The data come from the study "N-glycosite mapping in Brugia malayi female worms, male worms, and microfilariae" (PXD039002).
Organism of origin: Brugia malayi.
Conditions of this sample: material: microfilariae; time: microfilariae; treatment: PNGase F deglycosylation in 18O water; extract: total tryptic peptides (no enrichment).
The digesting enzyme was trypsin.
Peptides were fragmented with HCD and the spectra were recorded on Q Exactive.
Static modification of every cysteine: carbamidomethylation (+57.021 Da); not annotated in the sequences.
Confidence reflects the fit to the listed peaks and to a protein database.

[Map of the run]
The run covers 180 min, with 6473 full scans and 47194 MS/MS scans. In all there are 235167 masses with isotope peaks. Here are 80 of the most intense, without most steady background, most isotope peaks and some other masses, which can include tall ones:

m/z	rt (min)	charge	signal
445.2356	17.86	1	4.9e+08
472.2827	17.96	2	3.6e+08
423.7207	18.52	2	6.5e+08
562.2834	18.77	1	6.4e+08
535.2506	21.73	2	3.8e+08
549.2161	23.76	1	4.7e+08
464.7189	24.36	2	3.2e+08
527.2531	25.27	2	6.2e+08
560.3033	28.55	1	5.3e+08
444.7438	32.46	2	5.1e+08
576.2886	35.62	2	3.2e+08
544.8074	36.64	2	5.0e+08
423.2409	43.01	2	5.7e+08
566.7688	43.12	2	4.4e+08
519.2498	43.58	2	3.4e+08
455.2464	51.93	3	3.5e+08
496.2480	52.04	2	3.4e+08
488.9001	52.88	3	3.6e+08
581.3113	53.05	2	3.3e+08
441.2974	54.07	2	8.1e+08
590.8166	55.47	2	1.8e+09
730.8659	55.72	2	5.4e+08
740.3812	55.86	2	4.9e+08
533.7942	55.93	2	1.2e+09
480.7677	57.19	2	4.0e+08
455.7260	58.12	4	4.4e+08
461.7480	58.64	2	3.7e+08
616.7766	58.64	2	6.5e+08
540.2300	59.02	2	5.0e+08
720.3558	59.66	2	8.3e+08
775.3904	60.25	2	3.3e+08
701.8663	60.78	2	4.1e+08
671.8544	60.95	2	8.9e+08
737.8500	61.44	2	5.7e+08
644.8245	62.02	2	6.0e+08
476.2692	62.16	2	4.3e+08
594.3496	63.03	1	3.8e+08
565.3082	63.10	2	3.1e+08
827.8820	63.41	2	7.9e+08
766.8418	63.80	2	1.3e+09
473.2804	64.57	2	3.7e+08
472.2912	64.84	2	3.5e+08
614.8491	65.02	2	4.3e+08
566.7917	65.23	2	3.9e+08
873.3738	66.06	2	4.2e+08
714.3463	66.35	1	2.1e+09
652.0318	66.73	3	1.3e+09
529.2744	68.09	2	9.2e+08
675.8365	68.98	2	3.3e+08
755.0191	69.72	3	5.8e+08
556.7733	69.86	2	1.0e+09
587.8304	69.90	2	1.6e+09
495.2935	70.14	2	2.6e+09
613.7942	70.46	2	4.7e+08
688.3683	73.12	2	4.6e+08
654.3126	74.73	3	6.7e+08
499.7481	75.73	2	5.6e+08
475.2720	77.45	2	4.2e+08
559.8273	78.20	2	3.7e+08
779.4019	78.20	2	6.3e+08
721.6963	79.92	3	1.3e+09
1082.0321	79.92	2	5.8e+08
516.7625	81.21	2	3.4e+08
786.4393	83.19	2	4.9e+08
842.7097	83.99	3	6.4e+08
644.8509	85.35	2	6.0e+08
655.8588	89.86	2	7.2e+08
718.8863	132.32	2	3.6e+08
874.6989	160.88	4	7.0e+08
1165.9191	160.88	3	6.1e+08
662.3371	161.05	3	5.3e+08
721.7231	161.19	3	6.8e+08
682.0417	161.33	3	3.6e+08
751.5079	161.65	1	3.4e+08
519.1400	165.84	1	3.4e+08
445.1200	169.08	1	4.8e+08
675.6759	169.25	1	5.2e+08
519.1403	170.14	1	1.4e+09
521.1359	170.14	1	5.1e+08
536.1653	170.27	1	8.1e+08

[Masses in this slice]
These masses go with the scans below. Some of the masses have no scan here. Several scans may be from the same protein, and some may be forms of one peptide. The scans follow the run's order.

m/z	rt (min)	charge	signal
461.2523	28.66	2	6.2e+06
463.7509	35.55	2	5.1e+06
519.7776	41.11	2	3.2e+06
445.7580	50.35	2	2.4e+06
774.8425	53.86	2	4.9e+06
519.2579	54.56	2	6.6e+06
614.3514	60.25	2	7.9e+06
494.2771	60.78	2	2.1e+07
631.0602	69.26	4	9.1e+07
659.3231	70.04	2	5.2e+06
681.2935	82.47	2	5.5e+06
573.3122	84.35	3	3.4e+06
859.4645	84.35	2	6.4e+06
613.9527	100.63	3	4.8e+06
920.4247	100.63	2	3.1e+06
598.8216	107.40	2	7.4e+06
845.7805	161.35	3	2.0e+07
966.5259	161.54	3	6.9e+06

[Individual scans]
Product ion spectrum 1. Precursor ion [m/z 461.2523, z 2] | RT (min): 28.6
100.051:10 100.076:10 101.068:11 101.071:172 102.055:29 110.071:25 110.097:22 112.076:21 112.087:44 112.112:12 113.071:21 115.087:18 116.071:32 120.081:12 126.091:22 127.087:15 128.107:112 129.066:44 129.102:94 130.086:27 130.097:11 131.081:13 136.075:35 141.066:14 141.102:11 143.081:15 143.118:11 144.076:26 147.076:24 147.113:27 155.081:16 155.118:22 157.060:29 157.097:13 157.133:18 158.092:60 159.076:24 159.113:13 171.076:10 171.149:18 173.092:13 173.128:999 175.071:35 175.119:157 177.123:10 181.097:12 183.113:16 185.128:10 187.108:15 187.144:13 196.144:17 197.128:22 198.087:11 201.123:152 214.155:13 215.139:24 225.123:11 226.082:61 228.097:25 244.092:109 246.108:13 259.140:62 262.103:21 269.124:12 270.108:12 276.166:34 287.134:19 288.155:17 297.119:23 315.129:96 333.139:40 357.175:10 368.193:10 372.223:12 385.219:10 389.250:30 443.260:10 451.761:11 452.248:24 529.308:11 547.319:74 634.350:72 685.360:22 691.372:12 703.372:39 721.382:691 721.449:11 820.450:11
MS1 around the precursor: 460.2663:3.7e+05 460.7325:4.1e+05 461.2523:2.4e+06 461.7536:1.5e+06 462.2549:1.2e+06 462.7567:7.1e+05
Candidates, best first:
1. TVSSSAITR (prob. 99%)
From: RRM domain-containing protein (Bma-cfim-2, A0A4E9FZZ7)
Marked peaks: a2+ 173.128, y7+ 721.382, y1+ 175.119, b2+ 201.123, int SSS-H2O 244.092, y5+ 547.319, y6+ 634.350, y2-NH3+ 259.140, y1-NH3+ 158.092, Imm-R-NH3 112.087, int SSSA 333.139, y7-H2O+ 703.372, int SS 175.071, y2+ 276.166, y3+ 389.250, int SS-H2O 157.060, int SSA-H2O 228.097, int IT 215.139, int SA 159.076, int SS-CO 147.076, p-H2O++ 452.248, int IT-H2O 197.128, int SSS 262.103, int AI-CO 157.133, b3+ 288.155, b2-H2O+ 183.113, int VS 187.108, int SA-H2O 141.066, int SSA 246.108, int IT-CO 187.144, int SA-CO 131.081, int VS-CO 159.113, y3-NH3+ 372.223, y5-H2O+ 529.308, y8+ 820.450, y4-NH3+ 443.260, b4-H2O+ 357.175, int AI 185.128

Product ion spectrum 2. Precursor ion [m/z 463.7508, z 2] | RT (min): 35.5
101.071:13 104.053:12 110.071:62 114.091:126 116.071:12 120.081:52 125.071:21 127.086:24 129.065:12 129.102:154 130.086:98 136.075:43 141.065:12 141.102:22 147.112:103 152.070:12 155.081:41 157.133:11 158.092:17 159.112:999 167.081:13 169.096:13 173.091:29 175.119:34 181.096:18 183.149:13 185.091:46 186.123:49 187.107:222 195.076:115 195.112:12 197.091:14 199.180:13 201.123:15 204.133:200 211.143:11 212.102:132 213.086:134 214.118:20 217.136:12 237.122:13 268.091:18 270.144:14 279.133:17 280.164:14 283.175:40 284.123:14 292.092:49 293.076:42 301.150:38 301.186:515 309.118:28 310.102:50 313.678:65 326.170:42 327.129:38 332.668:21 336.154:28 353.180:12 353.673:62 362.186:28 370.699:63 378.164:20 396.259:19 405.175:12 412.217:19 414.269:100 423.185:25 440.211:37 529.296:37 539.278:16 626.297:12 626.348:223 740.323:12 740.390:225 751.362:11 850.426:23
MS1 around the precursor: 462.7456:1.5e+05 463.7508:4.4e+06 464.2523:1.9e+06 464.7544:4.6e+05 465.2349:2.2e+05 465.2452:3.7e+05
Candidates, best first:
1. SVNPDLPGK (prob. 99%)
From: BMA-NID-1, isoform d (bma-nid-1, A0A0J9XW05)
Marked peaks: a2+ 159.112, y3+ 301.186, y7+ 740.390, y6+ 626.348, b2+ 187.107, y2+ 204.133, y1-H2O+ 129.102, int PD 213.086, int NP 212.102, y1+ 147.112, y4+ 414.269, y1-NH3+ 130.086, y6++ 313.678, y7++ 370.699, y2-H2O+ 186.123, int PD-CO 185.091, int PDL 326.170, int PG 155.081, y3-H2O+ 283.175, int NPD 327.129, b3+ 301.150, y5+ 529.296, int NPDL 440.211, y7-NH3++ 362.186, int PG-CO 127.086, int VN 214.118, y4-H2O+ 396.259, b3-NH3+ 284.123, int LP-CO 183.149, b2-H2O+ 169.096, int LP 211.143

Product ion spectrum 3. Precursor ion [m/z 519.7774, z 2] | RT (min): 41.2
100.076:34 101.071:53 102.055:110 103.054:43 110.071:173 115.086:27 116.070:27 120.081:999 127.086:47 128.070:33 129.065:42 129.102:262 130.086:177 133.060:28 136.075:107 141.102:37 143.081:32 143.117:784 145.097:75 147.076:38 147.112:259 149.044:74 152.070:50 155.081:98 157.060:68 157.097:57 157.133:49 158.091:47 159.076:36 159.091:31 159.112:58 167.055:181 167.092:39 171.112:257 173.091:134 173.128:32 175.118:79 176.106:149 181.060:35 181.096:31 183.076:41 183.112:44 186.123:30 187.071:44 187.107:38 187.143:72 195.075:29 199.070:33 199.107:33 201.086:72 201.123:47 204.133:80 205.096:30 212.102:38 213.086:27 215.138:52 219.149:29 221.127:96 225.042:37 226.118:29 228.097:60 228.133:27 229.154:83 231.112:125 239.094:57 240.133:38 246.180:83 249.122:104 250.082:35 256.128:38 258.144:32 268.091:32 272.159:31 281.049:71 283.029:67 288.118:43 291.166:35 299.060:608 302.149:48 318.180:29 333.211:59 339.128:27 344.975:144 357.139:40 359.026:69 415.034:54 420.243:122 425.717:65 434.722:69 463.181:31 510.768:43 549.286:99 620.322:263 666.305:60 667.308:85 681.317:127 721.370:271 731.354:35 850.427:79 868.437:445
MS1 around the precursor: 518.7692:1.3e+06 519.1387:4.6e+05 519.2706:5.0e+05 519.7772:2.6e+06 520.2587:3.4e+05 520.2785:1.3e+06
Candidates, best first:
1. AVFTAESSVK (prob. 99%)
From: RRM domain-containing protein (Bma-cfim-2, A0A4E9FZZ7)
Marked peaks: Imm-F 120.081, a2+ 143.117, y8+ 868.437, y7+ 721.370, y6+ 620.322, y1-H2O+ 129.102, y1+ 147.112, b2+ 171.112, y1-NH3+ 130.086, int TA 173.091, int FT-H2O 231.112, y4+ 420.243, Imm-E 102.055, int FT 249.122, y5+ 549.286, int TA-H2O 155.081, int FT-CO 221.127, y2+ 246.180, y2-NH3+ 229.154, y8-H2O+ 850.427, int TA-CO 145.097, int AE 201.086, y8++ 434.722, y8-H2O++ 425.717, y3+ 333.211, int SV-CO 159.112, y6-NH3++ 302.149, int AES 288.118, p-H2O++ 510.768, int AE-H2O 183.076, int SV 187.107, b3+ 318.180

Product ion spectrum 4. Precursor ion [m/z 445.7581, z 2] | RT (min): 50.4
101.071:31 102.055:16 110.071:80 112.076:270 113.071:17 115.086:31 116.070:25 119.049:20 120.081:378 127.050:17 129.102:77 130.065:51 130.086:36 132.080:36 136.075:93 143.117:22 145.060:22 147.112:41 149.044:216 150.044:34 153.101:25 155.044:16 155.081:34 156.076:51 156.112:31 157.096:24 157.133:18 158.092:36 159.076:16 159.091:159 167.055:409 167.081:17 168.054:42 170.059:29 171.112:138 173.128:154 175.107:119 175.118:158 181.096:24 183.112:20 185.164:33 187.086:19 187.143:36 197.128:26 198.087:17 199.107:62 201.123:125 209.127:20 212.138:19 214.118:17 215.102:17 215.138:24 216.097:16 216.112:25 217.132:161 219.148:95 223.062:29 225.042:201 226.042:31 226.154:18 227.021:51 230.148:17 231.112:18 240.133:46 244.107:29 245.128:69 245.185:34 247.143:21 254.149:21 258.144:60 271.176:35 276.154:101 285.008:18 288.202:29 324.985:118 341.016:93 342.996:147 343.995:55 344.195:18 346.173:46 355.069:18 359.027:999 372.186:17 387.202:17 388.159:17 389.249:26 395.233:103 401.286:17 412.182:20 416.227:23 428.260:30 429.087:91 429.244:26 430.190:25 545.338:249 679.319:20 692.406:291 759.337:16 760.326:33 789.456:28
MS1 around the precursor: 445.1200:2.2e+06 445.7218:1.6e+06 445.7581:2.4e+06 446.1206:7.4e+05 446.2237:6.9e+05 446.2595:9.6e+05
Candidates, best first:
1. TPFVGTIR (prob. 99%)
From: RRM domain-containing protein (Bma-cfim-2, A0A4E9FZZ7)
Marked peaks: Imm-F 120.081, y6+ 692.406, y5+ 545.338, y1+ 175.118, a2+ 171.112, y7++ 395.233, b2+ 199.107, int VGT 258.144, b3+ 346.173, int VGT-H2O 240.133, y1-NH3+ 158.092, y2-NH3+ 271.176, y4-H2O+ 428.260, y2+ 288.202, y7+ 789.456, y4-NH3+ 429.244, y3+ 389.249, b2-H2O+ 181.096, int PFV 344.195

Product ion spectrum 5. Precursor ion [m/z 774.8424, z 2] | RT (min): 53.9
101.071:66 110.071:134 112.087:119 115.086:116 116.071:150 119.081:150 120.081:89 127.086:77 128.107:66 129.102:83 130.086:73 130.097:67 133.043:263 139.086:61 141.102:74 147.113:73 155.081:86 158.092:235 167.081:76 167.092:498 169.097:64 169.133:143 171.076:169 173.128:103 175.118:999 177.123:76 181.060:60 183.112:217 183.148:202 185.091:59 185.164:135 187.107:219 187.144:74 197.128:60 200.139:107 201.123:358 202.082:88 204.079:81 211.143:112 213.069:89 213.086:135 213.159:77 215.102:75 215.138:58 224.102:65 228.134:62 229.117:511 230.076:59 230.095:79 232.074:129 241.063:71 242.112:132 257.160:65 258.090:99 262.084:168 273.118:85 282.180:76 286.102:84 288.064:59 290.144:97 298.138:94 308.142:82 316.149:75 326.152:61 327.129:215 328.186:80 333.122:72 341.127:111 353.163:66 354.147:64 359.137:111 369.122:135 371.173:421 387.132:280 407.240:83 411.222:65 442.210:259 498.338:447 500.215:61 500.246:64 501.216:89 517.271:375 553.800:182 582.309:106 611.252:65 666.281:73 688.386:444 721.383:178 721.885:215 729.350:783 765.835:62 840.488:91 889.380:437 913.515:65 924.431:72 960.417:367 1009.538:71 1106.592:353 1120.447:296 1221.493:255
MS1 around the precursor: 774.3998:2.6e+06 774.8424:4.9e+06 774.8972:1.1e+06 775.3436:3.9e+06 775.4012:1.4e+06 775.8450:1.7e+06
Candidates, best first:
1. IDVTCACPDNIDR (prob. 99%)
From: BMA-NID-1, isoform d (bma-nid-1, A0A0J9XW05)
Marked peaks: y1+ 175.118, y6+ 729.350, b2+ 229.117, y7+ 889.380, y4+ 517.271, y8+ 960.417, a2+ 201.123, y9+ 1120.447, Imm-C(cam) 133.043, y10+ 1221.493, y1-NH3+ 158.092, int PDN 327.129, Imm-R-NH3 112.087, y2+ 290.144, int DVT-H2O 298.138, y2-NH3+ 273.118, b3+ 328.186, int DVT 316.149, int TCA 333.122, y10++ 611.252, b4-H2O+ 411.222, y4-NH3+ 500.246, p-H2O++ 765.835

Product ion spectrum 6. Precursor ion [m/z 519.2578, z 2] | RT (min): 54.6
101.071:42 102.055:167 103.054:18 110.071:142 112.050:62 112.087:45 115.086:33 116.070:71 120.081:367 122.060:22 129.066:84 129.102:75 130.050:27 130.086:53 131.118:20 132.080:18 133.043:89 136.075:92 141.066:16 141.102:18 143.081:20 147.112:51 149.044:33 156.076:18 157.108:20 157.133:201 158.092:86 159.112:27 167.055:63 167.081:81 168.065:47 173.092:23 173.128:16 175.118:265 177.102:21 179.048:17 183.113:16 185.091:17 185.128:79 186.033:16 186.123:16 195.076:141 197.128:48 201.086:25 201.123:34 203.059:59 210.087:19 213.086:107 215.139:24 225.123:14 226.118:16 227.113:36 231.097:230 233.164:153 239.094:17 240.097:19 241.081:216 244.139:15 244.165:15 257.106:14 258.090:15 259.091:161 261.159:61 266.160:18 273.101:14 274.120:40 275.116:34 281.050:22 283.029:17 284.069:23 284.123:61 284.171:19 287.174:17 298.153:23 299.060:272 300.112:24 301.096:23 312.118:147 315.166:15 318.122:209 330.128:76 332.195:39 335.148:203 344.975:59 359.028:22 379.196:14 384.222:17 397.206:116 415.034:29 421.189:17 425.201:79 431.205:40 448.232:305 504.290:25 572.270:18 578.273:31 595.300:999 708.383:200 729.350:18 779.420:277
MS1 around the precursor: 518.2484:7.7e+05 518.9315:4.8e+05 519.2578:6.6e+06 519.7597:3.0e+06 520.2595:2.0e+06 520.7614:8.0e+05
Candidates, best first:
1. EEAIFICR (prob. 99%)
From: BMA-NID-1, isoform d (bma-nid-1, A0A0J9XW05)
Marked peaks: y4+ 595.300, Imm-F 120.081, y3+ 448.232, y6+ 779.420, y1+ 175.118, a2+ 231.097, b2-H2O+ 241.081, y2-NH3+ 318.122, y2+ 335.148, int AI-CO 157.133, y5+ 708.383, a1+ 102.055, b2+ 259.091, int IF-CO 233.164, b3-H2O+ 312.118, Imm-C(cam) 133.043, y1-NH3+ 158.092, int AI 185.128, b4-H2O+ 425.201, b3+ 330.128, int IF 261.159, Imm-R-NH3 112.087, y3-NH3+ 431.205, int IC 274.120, int AIF 332.195, y4-NH3+ 578.273, int EA 201.086, int EA-CO 173.092, y4++ 298.153, y1-H2O+ 157.108, b5-H2O+ 572.270, int FIC 421.189

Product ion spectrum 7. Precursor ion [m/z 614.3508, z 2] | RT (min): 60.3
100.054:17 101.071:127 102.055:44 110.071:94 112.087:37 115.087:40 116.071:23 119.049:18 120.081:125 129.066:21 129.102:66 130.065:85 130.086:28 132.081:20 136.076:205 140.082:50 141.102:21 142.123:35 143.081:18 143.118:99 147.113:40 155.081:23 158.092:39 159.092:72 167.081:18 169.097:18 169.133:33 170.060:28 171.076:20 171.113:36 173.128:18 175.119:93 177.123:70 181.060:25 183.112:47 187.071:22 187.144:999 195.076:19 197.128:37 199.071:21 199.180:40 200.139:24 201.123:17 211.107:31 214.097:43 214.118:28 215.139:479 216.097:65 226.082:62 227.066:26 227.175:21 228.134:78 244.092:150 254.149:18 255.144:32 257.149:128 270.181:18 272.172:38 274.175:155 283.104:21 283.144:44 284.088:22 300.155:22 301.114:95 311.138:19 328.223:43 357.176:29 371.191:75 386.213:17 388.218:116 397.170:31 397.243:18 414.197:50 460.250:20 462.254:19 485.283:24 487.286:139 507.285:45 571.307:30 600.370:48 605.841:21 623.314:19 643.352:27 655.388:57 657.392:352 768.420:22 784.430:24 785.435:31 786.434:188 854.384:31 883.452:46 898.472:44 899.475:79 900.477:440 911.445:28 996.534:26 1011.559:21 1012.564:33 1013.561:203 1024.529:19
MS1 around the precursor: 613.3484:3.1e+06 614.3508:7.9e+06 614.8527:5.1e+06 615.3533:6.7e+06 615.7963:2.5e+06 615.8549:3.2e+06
Candidates, best first:
1. TLINEGLVNPR picked at isotope +2 (prob. 99%)
From: BMA-NID-1, isoform d (bma-nid-1, A0A0J9XW05)
Marked peaks: a2+ 187.144, b2+ 215.139, y8+ 2nd isotope 900.477, y9+ 2nd isotope 1013.561, y7+ 2nd isotope 786.434, int NEG 301.114, y1+ 175.119, y8+ isotope 899.475, y6+ 655.388, int INEG 414.197, y8+ 898.472, Imm-E 102.055, b3+ 328.223, y1-NH3+ 158.092, y2+ 272.172, Imm-R-NH3 112.087, b2-H2O+ 197.128, y9+ isotope 1012.564, y2-NH3+ 255.144, y7+ isotope 785.435, b5+ 571.307, int INE 357.176, y4+ 485.283, y7+ 784.430, int EGL 300.155, int NEG-H2O 283.104, y9+ 1011.559, int GLV 270.181, y3+ 386.213

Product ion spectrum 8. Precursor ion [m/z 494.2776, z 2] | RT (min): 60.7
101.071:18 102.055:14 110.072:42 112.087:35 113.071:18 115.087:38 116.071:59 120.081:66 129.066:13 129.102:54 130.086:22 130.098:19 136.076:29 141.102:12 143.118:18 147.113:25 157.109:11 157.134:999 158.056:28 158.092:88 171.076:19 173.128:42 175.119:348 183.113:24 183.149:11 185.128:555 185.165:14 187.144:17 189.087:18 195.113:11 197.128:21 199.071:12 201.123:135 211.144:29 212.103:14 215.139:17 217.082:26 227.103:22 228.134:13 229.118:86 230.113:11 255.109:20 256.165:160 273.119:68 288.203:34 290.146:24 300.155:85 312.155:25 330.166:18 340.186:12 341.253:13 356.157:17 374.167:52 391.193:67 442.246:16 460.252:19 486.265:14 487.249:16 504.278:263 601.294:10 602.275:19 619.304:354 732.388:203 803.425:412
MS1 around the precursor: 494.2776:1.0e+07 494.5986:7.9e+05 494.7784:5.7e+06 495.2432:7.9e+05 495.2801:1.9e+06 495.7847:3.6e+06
Candidates, best first:
1. ALAIDLTDR (prob. 99%)
From: BMA-NID-1, isoform d (bma-nid-1, A0A0J9XW05)
Marked peaks: a2+ 157.134, b2+ 185.128, y7+ 803.425, y5+ 619.304, y1+ 175.119, y4+ 504.278, y6+ 732.388, b3+ 256.165, int ID-CO 201.123, y1-NH3+ 158.092, int ID 229.118, int AID 300.155, y2-NH3+ 273.119, y3+ 391.193, y3-NH3+ 374.167, Imm-R-NH3 112.087, int TD 217.082, int DLT-H2O 312.155, y2+ 290.146, int LT-H2O 197.128, y5-NH3+ 602.275, int DLT 330.166, int TD-CO 189.087, int LT-CO 187.144, int LT 215.139, y4-NH3+ 487.249, y4-H2O+ 486.265, int TD-H2O 199.071, y1-H2O+ 157.109, y5-H2O+ 601.294

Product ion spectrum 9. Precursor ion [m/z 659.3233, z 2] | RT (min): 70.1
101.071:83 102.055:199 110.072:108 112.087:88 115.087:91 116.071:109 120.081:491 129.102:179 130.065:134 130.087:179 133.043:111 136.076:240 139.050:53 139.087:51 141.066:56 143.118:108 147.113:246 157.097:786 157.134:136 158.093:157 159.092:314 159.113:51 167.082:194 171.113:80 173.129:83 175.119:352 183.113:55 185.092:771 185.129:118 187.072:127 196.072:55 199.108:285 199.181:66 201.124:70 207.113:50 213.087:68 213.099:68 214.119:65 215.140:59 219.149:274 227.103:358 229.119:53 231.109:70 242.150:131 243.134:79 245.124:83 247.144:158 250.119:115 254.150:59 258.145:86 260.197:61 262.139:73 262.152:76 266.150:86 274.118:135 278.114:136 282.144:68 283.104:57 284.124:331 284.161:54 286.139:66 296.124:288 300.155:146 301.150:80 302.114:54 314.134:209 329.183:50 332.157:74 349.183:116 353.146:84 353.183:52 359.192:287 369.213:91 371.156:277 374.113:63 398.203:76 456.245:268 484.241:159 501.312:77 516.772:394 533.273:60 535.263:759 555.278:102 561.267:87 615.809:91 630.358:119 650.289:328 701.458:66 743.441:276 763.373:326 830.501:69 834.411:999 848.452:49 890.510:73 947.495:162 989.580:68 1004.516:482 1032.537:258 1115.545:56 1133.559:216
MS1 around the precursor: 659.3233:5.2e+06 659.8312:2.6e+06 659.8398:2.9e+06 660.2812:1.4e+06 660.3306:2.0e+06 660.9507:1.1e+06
Candidates, best first:
1. SPEGIAIDWSSR (prob. 99%)
From: BMA-NID-1, isoform d (bma-nid-1, A0A0J9XW05)
Marked peaks: y7+ 834.411, a2+ 157.097, b2+ 185.092, y4+ 535.263, y9+ 1004.516, int PE 227.103, y1+ 175.119, int PEG 284.124, y5+ 650.289, y6+ 763.373, Imm-W 159.092, b3-H2O+ 296.124, int PE-CO 199.108, b4+ 371.156, a5+ 456.245, y10+ 1133.559, b3+ 314.134, Imm-E 102.055, b2-H2O+ 167.082, y8+ 947.495, b5+ 484.241, y1-NH3+ 158.093, int EGI 300.155, int IA-CO 157.134, int WS 274.118, int GIA 242.150, int EG 187.072, int IA 185.129, y3+ 349.183, int GI-CO 143.118, b6+ 555.278, y11++ 615.809, Imm-R-NH3 112.087, b4-H2O+ 353.146, y2-NH3+ 245.124, int GI 171.113, y2+ 262.152, y3-NH3+ 332.157, int ID-CO 201.124, int EGI-H2O 282.144, a3+ 286.139, y10-H2O+ 1115.545, int DW 302.114, int ID 229.119

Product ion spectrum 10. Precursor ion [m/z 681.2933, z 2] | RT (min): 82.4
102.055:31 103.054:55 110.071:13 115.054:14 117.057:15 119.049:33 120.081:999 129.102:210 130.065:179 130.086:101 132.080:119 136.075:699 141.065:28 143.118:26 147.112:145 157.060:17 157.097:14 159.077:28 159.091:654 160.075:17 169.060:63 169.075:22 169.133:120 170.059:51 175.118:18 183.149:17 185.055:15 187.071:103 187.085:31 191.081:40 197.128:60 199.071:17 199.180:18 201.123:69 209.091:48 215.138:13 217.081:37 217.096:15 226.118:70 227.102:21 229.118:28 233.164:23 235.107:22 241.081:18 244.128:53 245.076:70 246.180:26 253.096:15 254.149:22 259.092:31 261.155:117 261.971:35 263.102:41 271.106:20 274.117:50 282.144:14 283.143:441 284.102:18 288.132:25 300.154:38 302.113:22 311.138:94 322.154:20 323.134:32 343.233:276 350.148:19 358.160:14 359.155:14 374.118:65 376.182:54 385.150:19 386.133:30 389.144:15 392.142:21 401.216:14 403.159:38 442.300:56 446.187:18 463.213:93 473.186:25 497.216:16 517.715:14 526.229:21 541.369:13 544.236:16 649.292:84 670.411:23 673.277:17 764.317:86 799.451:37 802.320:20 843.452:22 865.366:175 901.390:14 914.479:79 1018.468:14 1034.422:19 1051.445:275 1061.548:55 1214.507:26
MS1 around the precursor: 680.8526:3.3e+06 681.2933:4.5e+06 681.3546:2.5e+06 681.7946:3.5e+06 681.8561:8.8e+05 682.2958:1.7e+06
Candidates, best first:
1. FYWTDWSDNK (prob. 99%)
From: BMA-NID-1, isoform d (bma-nid-1, A0A0J9XW05)
Marked peaks: Imm-F 120.081, Imm-Y 136.075, Imm-W 159.091, a2+ 283.143, y8+ 1051.445, y1-H2O+ 129.102, y7+ 865.366, y1+ 147.112, y2+ 261.155, y1-NH3+ 130.086, b2+ 311.138, y4+ 463.213, y6+ 764.317, y5+ 649.292, y3+ 376.182, y2-NH3+ 244.128, int WS 274.117, int WTD 403.159, int TD 217.081, y9+ 1214.507, int WT 288.132, int DW 302.113, y8++ 526.229, int YW-CO 322.154, y8-NH3+ 1034.422, int WTD-H2O 385.150, int YW 350.148, y4-NH3+ 446.187, int TD-H2O 199.071, b3+ 497.216, int DWS 389.144, y8-NH3++ 517.715, y3-NH3+ 359.155
Another precursor seems to contribute: EGLFDEEVVPVK [z=2] - b2+ 187.071, y2+ 246.180, b3+ 300.154, y3+ 343.233, y4+ 442.300, y5+ 541.369, y6+ 670.411, y7+ 799.451, y8+ 914.479, b9+ 1018.468, y9+ 1061.548

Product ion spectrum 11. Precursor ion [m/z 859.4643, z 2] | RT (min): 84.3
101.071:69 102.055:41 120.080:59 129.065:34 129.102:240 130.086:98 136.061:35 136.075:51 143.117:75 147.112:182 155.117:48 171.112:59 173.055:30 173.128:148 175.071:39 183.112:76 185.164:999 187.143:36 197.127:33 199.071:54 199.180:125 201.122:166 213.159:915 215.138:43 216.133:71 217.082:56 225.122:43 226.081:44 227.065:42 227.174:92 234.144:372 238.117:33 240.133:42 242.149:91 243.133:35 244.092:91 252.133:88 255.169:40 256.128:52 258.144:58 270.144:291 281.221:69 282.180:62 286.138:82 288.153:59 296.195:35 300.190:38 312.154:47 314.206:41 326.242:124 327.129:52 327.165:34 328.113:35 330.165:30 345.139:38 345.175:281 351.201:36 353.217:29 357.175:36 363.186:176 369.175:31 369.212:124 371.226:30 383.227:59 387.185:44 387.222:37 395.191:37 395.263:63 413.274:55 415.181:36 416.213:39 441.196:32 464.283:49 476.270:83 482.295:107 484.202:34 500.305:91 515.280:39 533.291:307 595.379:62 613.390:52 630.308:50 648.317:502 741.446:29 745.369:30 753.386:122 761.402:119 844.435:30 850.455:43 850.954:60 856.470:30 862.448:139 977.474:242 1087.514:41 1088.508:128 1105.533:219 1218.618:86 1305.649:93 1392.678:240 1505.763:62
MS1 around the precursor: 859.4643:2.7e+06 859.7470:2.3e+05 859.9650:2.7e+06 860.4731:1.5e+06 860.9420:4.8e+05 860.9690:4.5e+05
Candidates, best first:
1. VLISSLQDTLN[Deamidated]GIESK (prob. 99%)
From: RRM domain-containing protein (Bma-cfim-2, A0A4E9FZZ7)
Marked peaks: a2+ 185.164, b2+ 213.159, y6+ 648.317, y2+ 234.144, y5+ 533.291, int ISS-H2O 270.144, y3-H2O+ 345.175, y9+ 977.474, y13+ 1392.678, y1-H2O+ 129.102, y10+ 1105.533, y1+ 147.112, y3+ 363.186, int IS 201.122, int IS-CO 173.128, y8+ 862.448, y10-NH3+ 1088.508, int LI-CO 199.180, b3+ 326.242, y14++ 753.386, y7+ 761.402, b5-H2O+ 482.295, y1-NH3+ 130.086, y12+ 1305.649, int LI 227.174, int LQ 242.149, b5+ 500.305, int QD 244.092, y11+ 1218.618, y4+ 476.270, int LN[Deamidated]G 286.138, int IS-H2O 183.112, int GI-CO 143.117, y2-H2O+ 216.133, Imm-Q 101.071, b4-H2O+ 395.263, y14+ 1505.763, b6-H2O+ 595.379, p-NH3++ 850.954, int ISS 288.153, int GI 171.112, int DT 217.082, b4+ 413.274, int DT-H2O 199.071, b6+ 613.390, int QDT-H2O 327.129, y6-H2O+ 630.308, int DTL-H2O 312.154, int TLN[Deamidated]G 387.185, int TL 215.138, int IE-H2O 225.122, p-H2O++ 850.455, Imm-E 102.055, int LIS 314.206, y10-H2O+ 1087.514, int SS 175.071, int SSLQ 416.213, y5-H2O+ 515.280, int QDT 345.139, int LQD 357.175, int TL-CO 187.143, int N[Deamidated]GIE 415.181, int LIS-H2O 296.195, int IE 243.133, int TL-H2O 197.127, int DTL 330.165, int N[Deamidated]G 173.055, y8-H2O+ 844.435, b8+ 856.470, b7+ 741.446

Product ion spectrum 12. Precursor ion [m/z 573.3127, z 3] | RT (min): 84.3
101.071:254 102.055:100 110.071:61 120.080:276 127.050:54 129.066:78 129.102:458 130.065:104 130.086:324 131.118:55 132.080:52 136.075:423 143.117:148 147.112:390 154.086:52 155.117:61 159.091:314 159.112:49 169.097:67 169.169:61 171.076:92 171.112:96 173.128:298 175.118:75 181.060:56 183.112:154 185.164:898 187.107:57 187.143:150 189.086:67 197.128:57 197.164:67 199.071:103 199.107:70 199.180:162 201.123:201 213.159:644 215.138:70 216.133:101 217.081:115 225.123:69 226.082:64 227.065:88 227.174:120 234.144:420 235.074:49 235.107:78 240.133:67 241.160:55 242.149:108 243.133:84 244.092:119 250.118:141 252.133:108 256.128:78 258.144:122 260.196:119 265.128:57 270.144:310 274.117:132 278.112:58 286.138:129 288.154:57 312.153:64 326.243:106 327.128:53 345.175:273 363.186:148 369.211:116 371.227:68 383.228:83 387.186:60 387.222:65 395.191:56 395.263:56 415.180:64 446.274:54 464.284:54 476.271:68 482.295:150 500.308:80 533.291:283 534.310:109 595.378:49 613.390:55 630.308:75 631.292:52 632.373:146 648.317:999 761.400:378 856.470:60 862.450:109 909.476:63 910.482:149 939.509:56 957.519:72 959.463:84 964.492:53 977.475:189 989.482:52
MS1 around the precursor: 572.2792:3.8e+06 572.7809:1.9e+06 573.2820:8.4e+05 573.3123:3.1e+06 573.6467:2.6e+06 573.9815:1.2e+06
Same neutral mass as scan 11, at another charge and at about the same time. Shared peaks include scan 11's y2+, y3+, y4+, y5+, y6+, y7+, y8+ and y9+.
Candidates, best first:
1. VLISSLQDTLN[Deamidated]GIESK (prob. 99%)
From: RRM domain-containing protein (Bma-cfim-2, A0A4E9FZZ7)
Marked peaks: y6+ 648.317, a2+ 185.164, b2+ 213.159, y1-H2O+ 129.102, y2+ 234.144, y1+ 147.112, y7+ 761.400, y1-NH3+ 130.086, int ISS-H2O 270.144, int IS-CO 173.128, y5+ 533.291, y3-H2O+ 345.175, Imm-Q 101.071, int IS 201.123, y9+ 977.475, int LI-CO 199.180, int IS-H2O 183.112, int TL-CO 187.143, b5-H2O+ 482.295, y3+ 363.186, int GI-CO 143.117, int LN[Deamidated]G 286.138, y5-H2O++ 258.144, int LI 227.174, int QD 244.092, int DT 217.081, y8+ 862.450, int LQ 242.149, b3+ 326.243, int DT-H2O 199.071, y2-H2O+ 216.133, Imm-E 102.055, int GI 171.112, y9-H2O+ 959.463, int IE 243.133, b5+ 500.308, y6-H2O+ 630.308, b9+ 957.519, int TL 215.138, int IE-H2O 225.123, y4+ 476.271, int DT-CO 189.086, int N[Deamidated]GIE 415.180, int TLN[Deamidated]G 387.186, b8+ 856.470, int TL-H2O 197.128, int ISS 288.154, b9-H2O+ 939.509, b4-H2O+ 395.263, b6+ 613.390, y6-NH3+ 631.292, b6-H2O+ 595.378

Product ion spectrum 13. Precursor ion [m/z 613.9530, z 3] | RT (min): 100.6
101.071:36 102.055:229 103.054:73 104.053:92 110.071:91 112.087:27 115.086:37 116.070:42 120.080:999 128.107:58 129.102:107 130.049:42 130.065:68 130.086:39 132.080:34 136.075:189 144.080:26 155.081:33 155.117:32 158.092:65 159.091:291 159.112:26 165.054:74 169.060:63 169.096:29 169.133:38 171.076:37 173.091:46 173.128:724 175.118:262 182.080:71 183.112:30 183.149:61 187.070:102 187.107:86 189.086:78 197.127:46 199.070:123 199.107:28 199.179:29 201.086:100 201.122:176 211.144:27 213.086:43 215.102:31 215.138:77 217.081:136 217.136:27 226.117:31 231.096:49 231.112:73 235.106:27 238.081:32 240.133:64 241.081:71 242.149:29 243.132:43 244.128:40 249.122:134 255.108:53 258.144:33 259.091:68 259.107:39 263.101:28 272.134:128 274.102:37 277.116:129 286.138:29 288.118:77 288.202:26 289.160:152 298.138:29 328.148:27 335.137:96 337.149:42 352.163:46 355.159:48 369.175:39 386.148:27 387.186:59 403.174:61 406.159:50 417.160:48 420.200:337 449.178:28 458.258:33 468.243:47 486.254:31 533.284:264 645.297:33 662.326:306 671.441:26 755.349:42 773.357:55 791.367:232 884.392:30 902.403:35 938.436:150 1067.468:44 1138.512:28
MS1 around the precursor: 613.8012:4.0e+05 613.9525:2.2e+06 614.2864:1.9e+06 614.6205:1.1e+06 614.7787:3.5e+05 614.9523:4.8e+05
Candidates, best first:
1. SIEGVSEAEFEEIMNR (prob. 98%)
From: RRM domain-containing protein (Bma-cfim-2, A0A4E9FZZ7)
Marked peaks: Imm-F 120.080, a2+ 173.128, y3+ 420.200, y5+ 662.326, y4+ 533.284, y1+ 175.118, y6+ 791.367, Imm-E 102.055, b2+ 201.122, y2+ 289.160, y7+ 938.436, int SE 217.081, int EF-CO 249.122, int EF 277.116, y2-NH3+ 272.134, int SE-H2O 199.070, int EG 187.070, int EA 201.086, Imm-M 104.053, int VS 187.107, int SE-CO 189.086, int IE-CO 215.138, int SEA 288.118, int EE-H2O 241.081, int EE 259.091, y1-NH3+ 158.092, int EG-H2O 169.060, y3-NH3+ 403.174, b4+ 387.186, b8+ 773.357, int EFE 406.159, int EE-CO 231.096, int SEAE 417.160, b5-H2O+ 468.243, int EA-CO 173.091, y8+ 1067.468, int IE 243.132, b8-H2O+ 755.349, int GVS 244.128, int EF-H2O 259.107, b4-H2O+ 369.175, b9+ 902.403, a5+ 458.258, y5-NH3+ 645.297, int GVS-H2O 226.117, b5+ 486.254, b9-H2O+ 884.392, b2-H2O+ 183.112, int VS-H2O 169.096, int EGV 286.138, y9+ 1138.512, Imm-R-NH3 112.087, int VS-CO 159.112

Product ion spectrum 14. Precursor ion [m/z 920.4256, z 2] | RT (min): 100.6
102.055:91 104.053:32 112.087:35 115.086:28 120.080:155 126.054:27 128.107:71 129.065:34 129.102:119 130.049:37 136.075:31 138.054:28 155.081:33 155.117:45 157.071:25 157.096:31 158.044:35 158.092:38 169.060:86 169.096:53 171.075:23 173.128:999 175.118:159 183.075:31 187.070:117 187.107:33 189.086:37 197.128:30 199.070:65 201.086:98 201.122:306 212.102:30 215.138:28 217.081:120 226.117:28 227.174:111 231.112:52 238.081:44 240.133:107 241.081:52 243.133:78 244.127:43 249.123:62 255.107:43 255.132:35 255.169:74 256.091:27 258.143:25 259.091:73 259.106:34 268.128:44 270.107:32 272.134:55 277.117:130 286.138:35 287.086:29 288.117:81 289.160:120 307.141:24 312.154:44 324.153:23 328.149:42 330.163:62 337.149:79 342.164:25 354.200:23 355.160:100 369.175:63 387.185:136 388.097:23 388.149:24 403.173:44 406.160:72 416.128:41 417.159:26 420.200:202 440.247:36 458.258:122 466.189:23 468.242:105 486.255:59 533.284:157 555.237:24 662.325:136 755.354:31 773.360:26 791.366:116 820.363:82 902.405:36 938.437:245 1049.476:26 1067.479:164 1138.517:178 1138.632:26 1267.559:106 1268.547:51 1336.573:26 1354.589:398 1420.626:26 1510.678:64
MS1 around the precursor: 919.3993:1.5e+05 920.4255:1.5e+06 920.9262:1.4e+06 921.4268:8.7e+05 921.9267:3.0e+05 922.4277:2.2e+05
Same neutral mass as scan 13, in a different charge state and at about the same time. Recurring here: scan 13's y2+, y3+, y4+, y5+, y6+, y7+, y8+ and y9+.
Candidates, best first:
1. SIEGVSEAEFEEIMNR (prob. 99%)
From: RRM domain-containing protein (Bma-cfim-2, A0A4E9FZZ7)
Marked peaks: a2+ 173.128, y11+ 1354.589, b2+ 201.122, y7+ 938.437, y3+ 420.200, y9+ 1138.517, y8+ 1067.479, y1+ 175.118, y4+ 533.284, Imm-F 120.080, y5+ 662.325, b4+ 387.185, int EF 277.117, a5+ 458.258, int SE 217.081, y2+ 289.160, int GV-CO 129.102, int EG 187.070, y6+ 791.366, y10+ 1267.559, b5-H2O+ 468.242, int EA 201.086, Imm-E 102.055, int EG-H2O 169.060, y14++ 820.363, int SEA 288.117, int IE 243.133, int EE 259.091, int EFE 406.160, int SE-H2O 199.070, y13+ 1510.678, b4-H2O+ 369.175, b3+ 330.163, int EF-CO 249.123, b5+ 486.255, y2-NH3+ 272.134, int VS-H2O 169.096, int EE-H2O 241.081, b3-H2O+ 312.154, y3-NH3+ 403.173, int EGV-H2O 268.128, int GVS 244.127, y1-NH3+ 158.092, int SE-CO 189.086, b9+ 902.405, int EGV 286.138, Imm-R-NH3 112.087, int EF-H2O 259.106, int VS 187.107, int SEA-H2O 270.107, Imm-M 104.053, int EA-H2O 183.075, int GV 157.096, b8-H2O+ 755.354, int GVS-H2O 226.117, int IE-CO 215.138, y11-H2O+ 1336.573, int SEAE 417.159, b8+ 773.360, b10+ 1049.476, int EFE-H2O 388.149

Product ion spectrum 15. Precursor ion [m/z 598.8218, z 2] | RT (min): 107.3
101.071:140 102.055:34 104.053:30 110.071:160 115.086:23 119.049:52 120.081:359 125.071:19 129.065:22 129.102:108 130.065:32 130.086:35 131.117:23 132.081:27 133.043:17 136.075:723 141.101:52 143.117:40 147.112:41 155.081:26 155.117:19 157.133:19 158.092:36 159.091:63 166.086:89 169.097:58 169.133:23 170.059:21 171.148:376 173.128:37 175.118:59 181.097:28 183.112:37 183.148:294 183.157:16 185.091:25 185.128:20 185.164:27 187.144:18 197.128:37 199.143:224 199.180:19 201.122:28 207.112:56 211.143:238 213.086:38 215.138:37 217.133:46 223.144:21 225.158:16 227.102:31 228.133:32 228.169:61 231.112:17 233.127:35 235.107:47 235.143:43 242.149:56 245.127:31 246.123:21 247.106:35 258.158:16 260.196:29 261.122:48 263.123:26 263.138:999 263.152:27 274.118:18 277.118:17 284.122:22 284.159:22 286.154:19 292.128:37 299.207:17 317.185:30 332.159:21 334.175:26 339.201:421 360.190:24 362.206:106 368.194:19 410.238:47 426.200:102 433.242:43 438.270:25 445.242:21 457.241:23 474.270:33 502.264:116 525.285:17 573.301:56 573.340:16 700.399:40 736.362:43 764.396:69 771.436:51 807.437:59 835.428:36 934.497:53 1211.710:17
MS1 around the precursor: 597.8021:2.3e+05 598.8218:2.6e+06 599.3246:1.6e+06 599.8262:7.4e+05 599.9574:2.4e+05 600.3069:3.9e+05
Candidates, best first:
1. VVYAPLQYPF (prob. 99%)
From: BMA-NID-1, isoform d (bma-nid-1, A0A0J9XW05)
Marked peaks: y2+ 263.138, Imm-Y 136.075, int PLQ 339.201, a2+ 171.148, Imm-F 120.081, int PL-CO 183.148, int PL 211.143, b2+ 199.143, Imm-Q 101.071, int PLQY 502.264, b3+ 362.206, y3+ 426.200, y1+ 166.086, y6+ 764.396, int AP 169.097, int YA-CO 207.112, int LQ 242.149, b8+ 934.497, int AP-CO 141.101, b7+ 771.436, int YP 261.122, int APLQ 410.238, int YA 235.107, b4+ 433.242, int QY 292.128, y7+ 835.428, int YP-CO 233.127, y2-H2O+ 245.127, int VYA 334.175, int YAPL 445.242, int YAP 332.159

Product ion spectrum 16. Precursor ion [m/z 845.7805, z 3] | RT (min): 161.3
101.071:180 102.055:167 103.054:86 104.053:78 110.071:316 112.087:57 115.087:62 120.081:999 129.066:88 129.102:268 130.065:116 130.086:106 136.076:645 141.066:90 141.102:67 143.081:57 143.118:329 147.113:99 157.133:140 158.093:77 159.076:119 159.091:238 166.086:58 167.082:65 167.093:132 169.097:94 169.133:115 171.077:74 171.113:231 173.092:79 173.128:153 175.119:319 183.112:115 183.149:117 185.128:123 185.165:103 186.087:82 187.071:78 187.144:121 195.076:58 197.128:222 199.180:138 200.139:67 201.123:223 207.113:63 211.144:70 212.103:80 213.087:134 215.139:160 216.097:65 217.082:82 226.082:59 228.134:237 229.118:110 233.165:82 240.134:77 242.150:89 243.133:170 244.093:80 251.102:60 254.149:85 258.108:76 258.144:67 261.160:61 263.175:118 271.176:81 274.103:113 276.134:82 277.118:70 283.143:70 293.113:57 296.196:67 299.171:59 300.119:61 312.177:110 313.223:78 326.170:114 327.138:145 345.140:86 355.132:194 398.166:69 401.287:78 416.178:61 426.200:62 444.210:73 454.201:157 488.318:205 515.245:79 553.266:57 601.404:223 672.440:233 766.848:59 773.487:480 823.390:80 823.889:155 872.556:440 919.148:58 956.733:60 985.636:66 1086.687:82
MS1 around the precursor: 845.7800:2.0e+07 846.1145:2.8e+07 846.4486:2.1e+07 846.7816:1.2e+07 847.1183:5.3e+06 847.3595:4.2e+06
Candidates, best first:
1. AVSDAAANDYASAIETLVTAISLIR (prob. 99%)
From: RRM domain-containing protein (Bma-cfim-2, A0A4E9FZZ7)
Marked peaks: Imm-Y 136.076, y7+ 773.487, y8+ 872.556, a2+ 143.118, y1+ 175.119, y6+ 672.440, b2+ 171.113, y5+ 601.404, y4+ 488.318, Imm-E 102.055, int SDA 274.103, int SDAA 345.140, y10+ 1086.687, y2-NH3+ 271.176, b6+ 515.245, y3+ 401.287, y1-NH3+ 158.093, b3-H2O+ 240.134, int DAA 258.108, b5+ 444.210, b3+ 258.144, y9+ 985.636, b5-H2O+ 426.200, Imm-R-NH3 112.087

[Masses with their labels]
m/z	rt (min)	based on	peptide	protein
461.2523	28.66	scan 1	TVSSSAITR	Bma-cfim-2
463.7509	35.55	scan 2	SVNPDLPGK	bma-nid-1
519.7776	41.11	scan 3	AVFTAESSVK	Bma-cfim-2
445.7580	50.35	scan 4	TPFVGTIR	Bma-cfim-2
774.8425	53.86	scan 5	IDVTCACPDNIDR	bma-nid-1
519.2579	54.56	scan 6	EEAIFICR	bma-nid-1
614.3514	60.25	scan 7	TLINEGLVNPR picked at isotope +2	bma-nid-1
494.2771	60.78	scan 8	ALAIDLTDR	bma-nid-1
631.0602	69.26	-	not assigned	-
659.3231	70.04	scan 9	SPEGIAIDWSSR	bma-nid-1
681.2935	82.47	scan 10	FYWTDWSDNK	bma-nid-1
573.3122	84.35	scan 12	VLISSLQDTLN[Deamidated]GIESK	Bma-cfim-2
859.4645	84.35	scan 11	VLISSLQDTLN[Deamidated]GIESK	Bma-cfim-2
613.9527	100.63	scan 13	SIEGVSEAEFEEIMNR	Bma-cfim-2
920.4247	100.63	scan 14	SIEGVSEAEFEEIMNR	Bma-cfim-2
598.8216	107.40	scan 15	VVYAPLQYPF	bma-nid-1
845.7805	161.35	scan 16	AVSDAAANDYASAIETLVTAISLIR	Bma-cfim-2
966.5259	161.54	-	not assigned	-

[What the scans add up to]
- Scans 1, 3, 4, 11, 12, 13, 14 and 16: 6 peptides of RRM domain-containing protein (Bma-cfim-2, A0A4E9FZZ7). These scans cover residues 165-174, 226-233, 411-426, 429-462 and 474-489 of its 584 residues.
- Scans 2, 5, 6, 7, 8, 9, 10 and 15: 8 peptides of BMA-NID-1, isoform d (bma-nid-1, A0A0J9XW05). These scans cover residues 1316-1323, 1331-1339, 1391-1402, 1426-1445, 1514-1523, 1533-1542 and 1599-1611 of its 1612 residues.